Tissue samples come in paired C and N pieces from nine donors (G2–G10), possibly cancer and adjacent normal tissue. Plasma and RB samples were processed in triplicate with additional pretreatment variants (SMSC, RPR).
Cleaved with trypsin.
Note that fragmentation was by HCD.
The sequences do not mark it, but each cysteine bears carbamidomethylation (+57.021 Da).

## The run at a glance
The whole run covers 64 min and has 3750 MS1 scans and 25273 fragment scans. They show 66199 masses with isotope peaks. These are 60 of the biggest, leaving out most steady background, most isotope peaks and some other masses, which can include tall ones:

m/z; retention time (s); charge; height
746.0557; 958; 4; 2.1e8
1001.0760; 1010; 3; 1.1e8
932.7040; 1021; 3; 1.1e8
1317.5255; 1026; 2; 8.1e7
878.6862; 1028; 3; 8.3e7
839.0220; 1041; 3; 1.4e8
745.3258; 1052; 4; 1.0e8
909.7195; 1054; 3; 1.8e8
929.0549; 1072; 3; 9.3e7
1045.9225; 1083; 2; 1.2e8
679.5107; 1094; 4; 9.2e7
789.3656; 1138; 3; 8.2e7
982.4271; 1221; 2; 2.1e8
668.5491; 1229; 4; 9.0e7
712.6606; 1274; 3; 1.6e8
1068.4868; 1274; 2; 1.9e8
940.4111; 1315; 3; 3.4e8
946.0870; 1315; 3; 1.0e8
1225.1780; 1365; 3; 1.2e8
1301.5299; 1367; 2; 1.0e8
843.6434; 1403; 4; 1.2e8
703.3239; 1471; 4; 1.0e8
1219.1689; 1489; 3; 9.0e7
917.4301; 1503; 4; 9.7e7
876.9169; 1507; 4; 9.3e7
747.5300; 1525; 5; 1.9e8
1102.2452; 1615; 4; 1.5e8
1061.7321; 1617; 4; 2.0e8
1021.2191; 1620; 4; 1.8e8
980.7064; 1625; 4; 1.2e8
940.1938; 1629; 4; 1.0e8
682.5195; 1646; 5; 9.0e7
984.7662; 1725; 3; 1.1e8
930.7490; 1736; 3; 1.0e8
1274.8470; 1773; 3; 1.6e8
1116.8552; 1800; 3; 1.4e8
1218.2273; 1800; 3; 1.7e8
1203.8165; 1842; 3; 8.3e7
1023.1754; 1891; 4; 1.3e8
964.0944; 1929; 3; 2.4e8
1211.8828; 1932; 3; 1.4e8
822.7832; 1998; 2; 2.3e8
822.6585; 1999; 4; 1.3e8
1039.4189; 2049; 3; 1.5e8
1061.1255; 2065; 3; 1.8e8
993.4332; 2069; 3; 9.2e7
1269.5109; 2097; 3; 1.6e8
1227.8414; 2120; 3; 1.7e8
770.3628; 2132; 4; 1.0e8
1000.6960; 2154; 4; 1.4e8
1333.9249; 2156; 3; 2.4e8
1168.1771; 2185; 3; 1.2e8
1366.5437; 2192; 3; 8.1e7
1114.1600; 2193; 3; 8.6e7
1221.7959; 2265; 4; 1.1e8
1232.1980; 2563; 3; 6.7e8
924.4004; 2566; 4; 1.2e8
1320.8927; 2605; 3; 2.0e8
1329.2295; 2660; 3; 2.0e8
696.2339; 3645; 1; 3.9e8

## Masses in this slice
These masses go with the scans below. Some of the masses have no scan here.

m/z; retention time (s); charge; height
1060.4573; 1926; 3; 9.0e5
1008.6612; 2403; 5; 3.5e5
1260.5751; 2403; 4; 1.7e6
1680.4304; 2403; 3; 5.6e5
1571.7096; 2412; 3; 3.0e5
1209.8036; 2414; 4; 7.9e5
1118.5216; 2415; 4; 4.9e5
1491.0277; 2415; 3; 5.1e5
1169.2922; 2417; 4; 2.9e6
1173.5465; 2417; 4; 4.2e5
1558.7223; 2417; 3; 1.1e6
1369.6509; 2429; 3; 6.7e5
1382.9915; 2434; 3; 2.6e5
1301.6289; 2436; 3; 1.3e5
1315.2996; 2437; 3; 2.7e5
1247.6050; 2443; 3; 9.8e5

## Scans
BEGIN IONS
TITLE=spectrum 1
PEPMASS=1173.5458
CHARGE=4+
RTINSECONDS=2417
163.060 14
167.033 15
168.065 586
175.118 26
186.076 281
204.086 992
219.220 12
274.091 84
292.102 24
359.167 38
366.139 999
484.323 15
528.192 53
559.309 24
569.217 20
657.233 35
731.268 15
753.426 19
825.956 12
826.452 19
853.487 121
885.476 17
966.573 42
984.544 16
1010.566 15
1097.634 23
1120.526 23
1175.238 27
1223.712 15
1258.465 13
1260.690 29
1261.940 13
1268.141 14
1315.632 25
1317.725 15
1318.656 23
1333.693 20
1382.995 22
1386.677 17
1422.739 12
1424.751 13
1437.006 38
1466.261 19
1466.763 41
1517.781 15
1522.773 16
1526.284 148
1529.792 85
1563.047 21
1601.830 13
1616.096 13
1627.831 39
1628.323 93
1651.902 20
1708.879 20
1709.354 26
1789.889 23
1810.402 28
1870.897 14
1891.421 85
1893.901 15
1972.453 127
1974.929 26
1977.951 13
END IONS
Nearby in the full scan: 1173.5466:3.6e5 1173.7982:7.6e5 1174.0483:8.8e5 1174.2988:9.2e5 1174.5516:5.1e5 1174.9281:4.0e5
Peak identities: 168.07 -> HexNAc-2H2O oxonium | 175.12 -> y1 | 186.08 -> HexNAc-H2O oxonium | 204.09 -> HexNAc oxonium | 274.09 -> NeuAc-H2O oxonium | 292.10 -> NeuAc oxonium | 359.17 -> b3 | 366.14 -> HexHexNAc oxonium | 528.19 -> Hex2HexNAc oxonium | 657.23 -> HexHexNAcNeuAc oxonium | 753.43 -> b7-H2O | 885.48 -> b8 | 984.54 -> b9 | 1097.63 -> b10 | 1260.69 -> b11 | 1424.75 -> Y0++ | 1526.28 -> Y1++ | 1529.79 -> b14 | 1627.83 -> Y2++ | 1628.32 -> Y2++ 13C | 1789.89 -> Y4++ | 1870.90 -> Y5++
Call: RSDSVILNVLYGPDAPTISPLNTSYR, glycosylated (about 1841 Da of glycan, composition uncertain), taking the precursor as the M+2 isotope peak, 0.90

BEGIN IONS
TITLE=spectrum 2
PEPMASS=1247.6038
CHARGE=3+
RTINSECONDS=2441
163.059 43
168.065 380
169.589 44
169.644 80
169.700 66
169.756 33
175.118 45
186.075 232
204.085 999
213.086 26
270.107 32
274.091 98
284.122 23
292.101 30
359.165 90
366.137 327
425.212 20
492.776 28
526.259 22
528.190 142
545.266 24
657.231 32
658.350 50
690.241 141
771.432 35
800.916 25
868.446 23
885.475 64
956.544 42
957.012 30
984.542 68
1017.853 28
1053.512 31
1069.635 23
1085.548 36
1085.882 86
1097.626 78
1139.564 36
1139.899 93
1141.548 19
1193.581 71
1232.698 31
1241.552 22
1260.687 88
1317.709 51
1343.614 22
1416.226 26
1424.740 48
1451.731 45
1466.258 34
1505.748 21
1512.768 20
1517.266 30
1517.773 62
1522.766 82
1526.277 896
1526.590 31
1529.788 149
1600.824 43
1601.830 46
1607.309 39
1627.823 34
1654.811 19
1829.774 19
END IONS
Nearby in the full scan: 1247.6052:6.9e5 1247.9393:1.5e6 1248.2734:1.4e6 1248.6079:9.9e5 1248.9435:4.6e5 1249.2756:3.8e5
Peak identities: 168.07 -> HexNAc-2H2O oxonium | 175.12 -> y1 | 186.08 -> HexNAc-H2O oxonium | 204.09 -> HexNAc oxonium | 213.09 -> int PD | 270.11 -> int GPD | 284.12 -> int PDA | 359.17 -> b3 | 366.14 -> HexHexNAc oxonium | 425.21 -> y3 | 492.78 -> b9++ | 526.26 -> y4 | 528.19 -> Hex2HexNAc oxonium | 545.27 -> b5 | 658.35 -> b6 | 771.43 -> b7 | 800.92 -> b15++ | 868.45 -> b8-NH3 | 885.48 -> b8 | 956.54 -> a9 | 984.54 -> b9 | 1017.85 -> Y1+++ | 1069.64 -> a10 | 1085.55 -> Y2+++ | 1085.88 -> Y2+++ 13C | 1097.63 -> b10 | 1139.56 -> Y3+++ | 1139.90 -> Y3+++ 13C | 1193.58 -> Y4+++ | 1232.70 -> a11 | 1260.69 -> b11 | 1317.71 -> b12 | 1424.74 -> Y0++ | 1512.77 -> b14-NH3 | 1526.28 -> Y1++ | 1529.79 -> b14 | 1600.82 -> b15 | 1601.83 -> b15 13C | 1627.82 -> Y2++
Call: RSDSVILNVLYGPDAPTISPLNTSYR with an N-glycan of about 892 Da, composition not settled, 0.90

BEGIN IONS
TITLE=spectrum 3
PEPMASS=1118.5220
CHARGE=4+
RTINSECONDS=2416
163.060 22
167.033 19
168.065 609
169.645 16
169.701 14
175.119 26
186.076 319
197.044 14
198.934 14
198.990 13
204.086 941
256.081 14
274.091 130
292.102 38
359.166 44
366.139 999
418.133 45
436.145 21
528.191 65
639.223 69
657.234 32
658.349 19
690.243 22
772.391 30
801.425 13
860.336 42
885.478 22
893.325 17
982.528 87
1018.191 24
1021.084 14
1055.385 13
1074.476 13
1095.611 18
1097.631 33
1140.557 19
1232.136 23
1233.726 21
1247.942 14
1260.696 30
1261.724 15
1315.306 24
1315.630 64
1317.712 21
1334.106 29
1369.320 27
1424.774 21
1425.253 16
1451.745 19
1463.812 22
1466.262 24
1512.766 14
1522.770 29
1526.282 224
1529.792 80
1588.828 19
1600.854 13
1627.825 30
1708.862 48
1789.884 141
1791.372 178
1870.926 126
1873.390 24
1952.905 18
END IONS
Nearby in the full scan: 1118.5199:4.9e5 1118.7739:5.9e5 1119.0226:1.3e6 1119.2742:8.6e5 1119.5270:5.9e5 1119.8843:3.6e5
Peak identities: 168.07 -> HexNAc-2H2O oxonium | 175.12 -> y1 | 186.08 -> HexNAc-H2O oxonium | 204.09 -> HexNAc oxonium | 359.17 -> b3 | 366.14 -> HexHexNAc oxonium | 528.19 -> Hex2HexNAc oxonium | 658.35 -> b6 | 885.48 -> b8 | 1097.63 -> b10 | 1260.70 -> b11 | 1317.71 -> b12 | 1512.77 -> b14-NH3 | 1526.28 -> Y1++ | 1529.79 -> b14 | 1627.83 -> Y2++ | 1708.86 -> Y3++ | 1789.88 -> Y4++
Call: RSDSVILNVLYGPDAPTISPLNTSYR plus an N-glycan near 1623 Da; its composition is open, 0.90

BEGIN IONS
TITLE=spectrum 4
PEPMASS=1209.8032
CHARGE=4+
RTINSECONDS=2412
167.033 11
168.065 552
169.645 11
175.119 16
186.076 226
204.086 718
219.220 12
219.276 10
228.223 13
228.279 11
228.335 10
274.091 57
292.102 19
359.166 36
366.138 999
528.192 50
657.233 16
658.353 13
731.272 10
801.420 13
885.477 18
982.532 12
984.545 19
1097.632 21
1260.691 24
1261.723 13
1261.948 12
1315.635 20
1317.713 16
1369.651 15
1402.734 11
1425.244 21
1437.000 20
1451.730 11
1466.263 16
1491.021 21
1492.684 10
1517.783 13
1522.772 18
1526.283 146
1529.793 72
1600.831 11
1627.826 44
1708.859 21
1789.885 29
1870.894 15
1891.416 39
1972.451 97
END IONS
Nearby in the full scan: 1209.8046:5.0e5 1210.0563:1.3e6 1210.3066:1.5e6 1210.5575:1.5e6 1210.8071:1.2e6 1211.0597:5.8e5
Peak identities: 168.07 -> HexNAc-2H2O oxonium | 175.12 -> y1 | 186.08 -> HexNAc-H2O oxonium | 204.09 -> HexNAc oxonium | 359.17 -> b3 | 366.14 -> HexHexNAc oxonium | 528.19 -> Hex2HexNAc oxonium | 658.35 -> b6 | 885.48 -> b8 | 984.55 -> b9 | 1097.63 -> b10 | 1260.69 -> b11 | 1317.71 -> b12 | 1526.28 -> Y1++ | 1529.79 -> b14 | 1600.83 -> b15 | 1627.83 -> Y2++ | 1708.86 -> Y3++ | 1789.89 -> Y4++ | 1870.89 -> Y5++
Call: RSDSVILNVLYGPDAPTISPLNTSYR carrying about 1988 Da of N-glycan of unsettled composition, 0.90

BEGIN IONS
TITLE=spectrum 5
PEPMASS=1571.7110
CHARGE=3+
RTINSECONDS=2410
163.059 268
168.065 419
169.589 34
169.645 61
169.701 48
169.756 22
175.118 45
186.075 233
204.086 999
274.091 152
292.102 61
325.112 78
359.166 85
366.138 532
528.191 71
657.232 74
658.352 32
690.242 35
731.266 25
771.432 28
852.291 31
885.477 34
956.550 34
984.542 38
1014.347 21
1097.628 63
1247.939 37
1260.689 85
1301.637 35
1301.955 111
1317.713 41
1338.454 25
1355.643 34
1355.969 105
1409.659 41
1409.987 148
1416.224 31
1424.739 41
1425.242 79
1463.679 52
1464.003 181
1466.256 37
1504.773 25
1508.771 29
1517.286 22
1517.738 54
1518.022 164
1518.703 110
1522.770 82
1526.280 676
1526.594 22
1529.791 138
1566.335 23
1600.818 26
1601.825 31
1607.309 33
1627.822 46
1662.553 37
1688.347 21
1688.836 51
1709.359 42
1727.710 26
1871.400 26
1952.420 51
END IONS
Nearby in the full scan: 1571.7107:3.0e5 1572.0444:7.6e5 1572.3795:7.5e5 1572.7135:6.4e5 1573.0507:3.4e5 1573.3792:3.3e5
Peak identities: 168.07 -> HexNAc-2H2O oxonium | 175.12 -> y1 | 186.08 -> HexNAc-H2O oxonium | 204.09 -> HexNAc oxonium | 359.17 -> b3 | 366.14 -> HexHexNAc oxonium | 528.19 -> Hex2HexNAc oxonium | 658.35 -> b6 | 771.43 -> b7 | 885.48 -> b8 | 956.55 -> a9 | 984.54 -> b9 | 1097.63 -> b10 | 1260.69 -> b11 | 1317.71 -> b12 | 1424.74 -> Y0++ | 1425.24 -> Y0++ 13C | 1526.28 -> Y1++ | 1529.79 -> b14 | 1600.82 -> b15 | 1601.83 -> b15 13C | 1627.82 -> Y2++
Call: RSDSVILNVLYGPDAPTISPLNTSYR plus an N-glycan near 1865 Da; its composition is open, 0.90

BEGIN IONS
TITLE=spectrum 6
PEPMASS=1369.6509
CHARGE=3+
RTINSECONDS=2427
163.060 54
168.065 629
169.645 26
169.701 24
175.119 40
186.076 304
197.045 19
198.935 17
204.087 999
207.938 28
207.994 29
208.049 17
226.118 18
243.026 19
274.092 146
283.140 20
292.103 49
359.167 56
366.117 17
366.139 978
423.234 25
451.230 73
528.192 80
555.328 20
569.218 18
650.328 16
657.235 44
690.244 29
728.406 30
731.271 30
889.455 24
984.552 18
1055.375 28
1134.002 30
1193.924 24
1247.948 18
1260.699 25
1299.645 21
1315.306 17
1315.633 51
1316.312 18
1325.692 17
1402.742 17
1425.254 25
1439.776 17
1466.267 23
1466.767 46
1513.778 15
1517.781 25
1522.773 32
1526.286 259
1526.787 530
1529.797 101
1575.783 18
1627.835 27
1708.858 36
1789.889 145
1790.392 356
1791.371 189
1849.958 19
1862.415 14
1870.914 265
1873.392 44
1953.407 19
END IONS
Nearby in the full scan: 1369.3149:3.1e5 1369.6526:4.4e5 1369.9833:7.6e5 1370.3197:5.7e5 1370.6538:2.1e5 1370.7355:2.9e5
Peak identities: 168.07 -> HexNAc-2H2O oxonium | 175.12 -> y1 | 186.08 -> HexNAc-H2O oxonium | 204.09 -> HexNAc oxonium | 359.17 -> b3 | 366.14 -> HexHexNAc oxonium | 528.19 -> Hex2HexNAc oxonium | 984.55 -> b9 | 1260.70 -> b11 | 1513.78 -> y14-H2O | 1526.29 -> Y1++ | 1526.79 -> Y1++ 13C | 1529.80 -> b14 | 1627.84 -> Y2++ | 1708.86 -> Y3++ | 1789.89 -> Y4++ | 1790.39 -> Y4++ 13C | 1870.91 -> Y5++
Call: RSDSVILNVLYGPDAPTISPLNTSYR carrying about 1257 Da of N-glycan of unsettled composition, taking the precursor as the M+1 isotope peak, 0.90

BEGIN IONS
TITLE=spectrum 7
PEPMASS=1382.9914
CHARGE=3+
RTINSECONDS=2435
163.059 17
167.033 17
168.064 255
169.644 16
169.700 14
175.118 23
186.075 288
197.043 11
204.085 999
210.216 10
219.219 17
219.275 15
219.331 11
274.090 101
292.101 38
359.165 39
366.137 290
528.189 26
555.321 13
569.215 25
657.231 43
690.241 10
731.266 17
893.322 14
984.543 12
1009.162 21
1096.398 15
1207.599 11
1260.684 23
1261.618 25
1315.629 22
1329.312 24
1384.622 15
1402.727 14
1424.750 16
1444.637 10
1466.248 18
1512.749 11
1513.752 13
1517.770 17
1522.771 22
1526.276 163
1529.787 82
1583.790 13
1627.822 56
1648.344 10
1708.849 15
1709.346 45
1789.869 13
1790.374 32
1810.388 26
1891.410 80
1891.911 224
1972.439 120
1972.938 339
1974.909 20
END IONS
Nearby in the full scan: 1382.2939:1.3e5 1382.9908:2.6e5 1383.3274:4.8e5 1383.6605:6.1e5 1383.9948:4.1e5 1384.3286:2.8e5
Peak identities: 168.06 -> HexNAc-2H2O oxonium | 175.12 -> y1 | 186.08 -> HexNAc-H2O oxonium | 204.09 -> HexNAc oxonium | 359.17 -> b3 | 366.14 -> HexHexNAc oxonium | 528.19 -> Hex2HexNAc oxonium | 984.54 -> b9 | 1260.68 -> b11 | 1424.75 -> Y0++ | 1512.75 -> b14-NH3 | 1513.75 -> y14-H2O | 1526.28 -> Y1++ | 1529.79 -> b14 | 1583.79 -> b15-NH3 | 1627.82 -> Y2++ | 1708.85 -> Y3++ | 1709.35 -> Y3++ 13C | 1789.87 -> Y4++ | 1790.37 -> Y4++ 13C
Call: RSDSVILNVLYGPDAPTISPLNTSYR, glycosylated (about 1298 Da of glycan, composition uncertain), 0.90

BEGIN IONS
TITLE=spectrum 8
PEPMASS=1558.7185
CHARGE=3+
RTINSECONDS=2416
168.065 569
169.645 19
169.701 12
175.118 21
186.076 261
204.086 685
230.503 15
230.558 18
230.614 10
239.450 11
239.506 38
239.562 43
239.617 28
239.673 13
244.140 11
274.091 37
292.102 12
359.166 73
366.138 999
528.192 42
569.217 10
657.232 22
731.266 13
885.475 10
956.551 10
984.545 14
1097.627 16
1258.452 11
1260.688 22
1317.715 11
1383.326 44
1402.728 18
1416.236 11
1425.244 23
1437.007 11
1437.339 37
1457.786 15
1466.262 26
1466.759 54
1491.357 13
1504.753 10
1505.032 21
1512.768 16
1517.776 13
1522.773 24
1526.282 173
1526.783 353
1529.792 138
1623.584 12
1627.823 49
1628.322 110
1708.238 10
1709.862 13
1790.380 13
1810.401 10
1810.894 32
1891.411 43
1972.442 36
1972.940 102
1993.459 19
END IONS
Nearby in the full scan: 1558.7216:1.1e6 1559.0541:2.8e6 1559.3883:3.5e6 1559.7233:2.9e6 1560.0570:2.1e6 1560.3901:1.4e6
Peak identities: 168.07 -> HexNAc-2H2O oxonium | 175.12 -> y1 | 186.08 -> HexNAc-H2O oxonium | 204.09 -> HexNAc oxonium | 244.14 -> b2 | 359.17 -> b3 | 366.14 -> HexHexNAc oxonium | 528.19 -> Hex2HexNAc oxonium | 885.48 -> b8 | 956.55 -> a9 | 984.55 -> b9 | 1097.63 -> b10 | 1260.69 -> b11 | 1317.72 -> b12 | 1512.77 -> b14-NH3 | 1526.28 -> Y1++ | 1526.78 -> Y1++ 13C | 1529.79 -> b14 | 1627.82 -> Y2++ | 1628.32 -> Y2++ 13C
Call: RSDSVILNVLYGPDAPTISPLNTSYR carrying about 1826 Da of N-glycan of unsettled composition, 0.90

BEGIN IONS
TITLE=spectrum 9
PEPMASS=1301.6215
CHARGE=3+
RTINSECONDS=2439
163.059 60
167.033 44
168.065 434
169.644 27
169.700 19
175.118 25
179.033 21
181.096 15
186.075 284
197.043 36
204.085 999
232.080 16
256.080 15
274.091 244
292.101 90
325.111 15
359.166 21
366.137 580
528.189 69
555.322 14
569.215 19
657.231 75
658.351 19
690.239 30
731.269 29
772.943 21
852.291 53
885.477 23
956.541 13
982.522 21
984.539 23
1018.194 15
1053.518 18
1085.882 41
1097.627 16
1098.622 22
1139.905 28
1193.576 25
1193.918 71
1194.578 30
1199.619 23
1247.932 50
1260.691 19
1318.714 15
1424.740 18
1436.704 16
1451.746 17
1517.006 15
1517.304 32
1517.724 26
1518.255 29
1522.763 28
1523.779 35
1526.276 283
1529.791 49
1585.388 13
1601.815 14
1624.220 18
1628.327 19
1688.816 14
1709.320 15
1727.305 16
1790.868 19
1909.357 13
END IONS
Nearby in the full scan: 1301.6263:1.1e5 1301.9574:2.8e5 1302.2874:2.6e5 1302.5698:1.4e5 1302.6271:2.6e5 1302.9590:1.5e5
Peak identities: 168.07 -> HexNAc-2H2O oxonium | 175.12 -> y1 | 186.08 -> HexNAc-H2O oxonium | 204.09 -> HexNAc oxonium | 359.17 -> b3 | 366.14 -> HexHexNAc oxonium | 528.19 -> Hex2HexNAc oxonium | 658.35 -> b6 | 885.48 -> b8 | 984.54 -> b9 | 1097.63 -> b10 | 1098.62 -> b10 13C | 1193.58 -> Y4+++ | 1193.92 -> Y4+++ 13C | 1260.69 -> b11 | 1424.74 -> Y0++ | 1526.28 -> Y1++ | 1529.79 -> b14
Call: RSDSVILNVLYGPDAPTISPLNTSYR, glycosylated (about 1054 Da of glycan, composition uncertain), 0.90

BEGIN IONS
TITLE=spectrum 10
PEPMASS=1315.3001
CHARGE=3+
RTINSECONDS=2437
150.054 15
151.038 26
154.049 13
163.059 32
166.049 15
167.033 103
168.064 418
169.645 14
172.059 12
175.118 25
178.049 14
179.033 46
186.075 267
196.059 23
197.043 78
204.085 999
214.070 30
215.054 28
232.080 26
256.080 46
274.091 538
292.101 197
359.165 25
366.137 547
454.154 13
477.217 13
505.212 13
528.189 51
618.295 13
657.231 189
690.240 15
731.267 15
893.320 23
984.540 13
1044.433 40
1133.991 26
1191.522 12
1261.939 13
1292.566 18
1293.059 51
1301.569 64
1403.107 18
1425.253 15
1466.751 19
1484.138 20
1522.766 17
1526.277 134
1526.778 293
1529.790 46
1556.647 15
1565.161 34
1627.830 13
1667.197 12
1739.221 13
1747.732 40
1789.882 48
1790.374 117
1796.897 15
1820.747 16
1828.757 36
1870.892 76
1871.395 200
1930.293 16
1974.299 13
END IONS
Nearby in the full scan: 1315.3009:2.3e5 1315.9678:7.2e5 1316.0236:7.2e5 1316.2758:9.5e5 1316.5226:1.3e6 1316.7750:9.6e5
Peak identities: none
Call: no reliable match

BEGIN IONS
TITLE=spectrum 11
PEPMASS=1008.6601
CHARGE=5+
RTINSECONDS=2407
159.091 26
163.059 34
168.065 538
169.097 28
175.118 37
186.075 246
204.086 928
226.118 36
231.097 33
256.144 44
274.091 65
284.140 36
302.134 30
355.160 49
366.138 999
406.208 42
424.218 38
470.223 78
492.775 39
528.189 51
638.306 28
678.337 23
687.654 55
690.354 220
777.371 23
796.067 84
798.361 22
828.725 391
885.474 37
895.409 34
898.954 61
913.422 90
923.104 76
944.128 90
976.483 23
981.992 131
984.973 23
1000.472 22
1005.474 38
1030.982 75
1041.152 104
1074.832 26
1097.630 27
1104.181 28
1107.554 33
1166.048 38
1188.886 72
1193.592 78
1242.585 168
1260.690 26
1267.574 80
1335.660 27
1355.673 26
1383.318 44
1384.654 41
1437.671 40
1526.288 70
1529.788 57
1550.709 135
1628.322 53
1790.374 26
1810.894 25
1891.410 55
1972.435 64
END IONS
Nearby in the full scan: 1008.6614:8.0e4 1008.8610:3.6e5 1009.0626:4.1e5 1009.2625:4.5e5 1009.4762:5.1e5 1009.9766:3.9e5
Peak identities: 168.07 -> HexNAc-2H2O oxonium | 169.10 -> int AP | 175.12 -> y1 | 186.08 -> HexNAc-H2O oxonium | 204.09 -> HexNAc oxonium | 302.13 -> int DSV | 366.14 -> HexHexNAc oxonium | 492.78 -> b9++ | 528.19 -> Hex2HexNAc oxonium | 885.47 -> b8 | 1097.63 -> b10 | 1193.59 -> Y4+++ | 1260.69 -> b11 | 1526.29 -> Y1++ | 1529.79 -> b14
Call: RSDSVILNVLYGPDAPTISPLNTSYR carrying about 2191 Da of N-glycan of unsettled composition, 0.90

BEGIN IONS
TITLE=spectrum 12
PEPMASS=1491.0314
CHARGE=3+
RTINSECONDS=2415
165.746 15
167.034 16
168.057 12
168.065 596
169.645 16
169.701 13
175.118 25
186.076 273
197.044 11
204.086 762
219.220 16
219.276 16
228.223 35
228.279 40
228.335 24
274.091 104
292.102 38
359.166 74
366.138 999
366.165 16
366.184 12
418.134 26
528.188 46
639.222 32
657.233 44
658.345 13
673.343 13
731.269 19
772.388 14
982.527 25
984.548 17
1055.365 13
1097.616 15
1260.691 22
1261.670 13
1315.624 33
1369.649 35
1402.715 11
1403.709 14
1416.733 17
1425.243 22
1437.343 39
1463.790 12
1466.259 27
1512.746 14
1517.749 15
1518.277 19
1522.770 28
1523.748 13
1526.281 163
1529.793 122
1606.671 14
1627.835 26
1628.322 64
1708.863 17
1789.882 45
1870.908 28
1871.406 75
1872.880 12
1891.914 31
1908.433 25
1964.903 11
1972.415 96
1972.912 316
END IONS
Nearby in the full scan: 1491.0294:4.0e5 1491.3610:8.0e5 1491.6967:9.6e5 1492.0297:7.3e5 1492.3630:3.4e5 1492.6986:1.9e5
Peak identities: 168.07 -> HexNAc-2H2O oxonium | 175.12 -> y1 | 186.08 -> HexNAc-H2O oxonium | 204.09 -> HexNAc oxonium | 359.17 -> b3 | 366.14 -> HexHexNAc oxonium | 528.19 -> Hex2HexNAc oxonium | 658.35 -> b6 | 984.55 -> b9 | 1097.62 -> b10 | 1260.69 -> b11 | 1512.75 -> b14-NH3 | 1526.28 -> Y1++ | 1529.79 -> b14 | 1627.84 -> Y2++ | 1708.86 -> Y3++ | 1789.88 -> Y4++ | 1870.91 -> Y5++ | 1871.41 -> Y5++ 13C
Call: RSDSVILNVLYGPDAPTISPLNTSYR plus an N-glycan near 1623 Da; its composition is open, 0.90

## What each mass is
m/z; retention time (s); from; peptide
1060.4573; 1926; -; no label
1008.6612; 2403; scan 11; RSDSVILNVLYGPDAPTISPLNTSYR plus an N-glycan near 2191 Da; its composition is open
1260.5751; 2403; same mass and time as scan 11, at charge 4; RSDSVILNVLYGPDAPTISPLNTSYR carrying about 2191 Da of N-glycan of unsettled composition
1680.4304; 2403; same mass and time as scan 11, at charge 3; RSDSVILNVLYGPDAPTISPLNTSYR with an N-glycan of about 2191 Da, composition not settled
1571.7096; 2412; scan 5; RSDSVILNVLYGPDAPTISPLNTSYR carrying about 1865 Da of N-glycan of unsettled composition
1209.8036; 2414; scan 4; RSDSVILNVLYGPDAPTISPLNTSYR plus an N-glycan near 1988 Da; its composition is open
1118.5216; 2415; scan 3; RSDSVILNVLYGPDAPTISPLNTSYR plus an N-glycan near 1623 Da; its composition is open
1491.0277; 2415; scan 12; RSDSVILNVLYGPDAPTISPLNTSYR carrying about 1623 Da of N-glycan of unsettled composition
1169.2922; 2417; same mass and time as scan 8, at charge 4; RSDSVILNVLYGPDAPTISPLNTSYR, glycosylated (about 1826 Da of glycan, composition uncertain)
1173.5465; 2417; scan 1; RSDSVILNVLYGPDAPTISPLNTSYR with an N-glycan of about 1841 Da, composition not settled, taking the precursor as the M+2 isotope peak
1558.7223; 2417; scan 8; RSDSVILNVLYGPDAPTISPLNTSYR plus an N-glycan near 1826 Da; its composition is open
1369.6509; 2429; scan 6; RSDSVILNVLYGPDAPTISPLNTSYR carrying about 1257 Da of N-glycan of unsettled composition, taking the precursor as the M+1 isotope peak
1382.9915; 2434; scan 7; RSDSVILNVLYGPDAPTISPLNTSYR carrying about 1298 Da of N-glycan of unsettled composition
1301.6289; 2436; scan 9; RSDSVILNVLYGPDAPTISPLNTSYR, glycosylated (about 1054 Da of glycan, composition uncertain)
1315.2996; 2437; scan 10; no label
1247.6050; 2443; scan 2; RSDSVILNVLYGPDAPTISPLNTSYR plus an N-glycan near 892 Da; its composition is open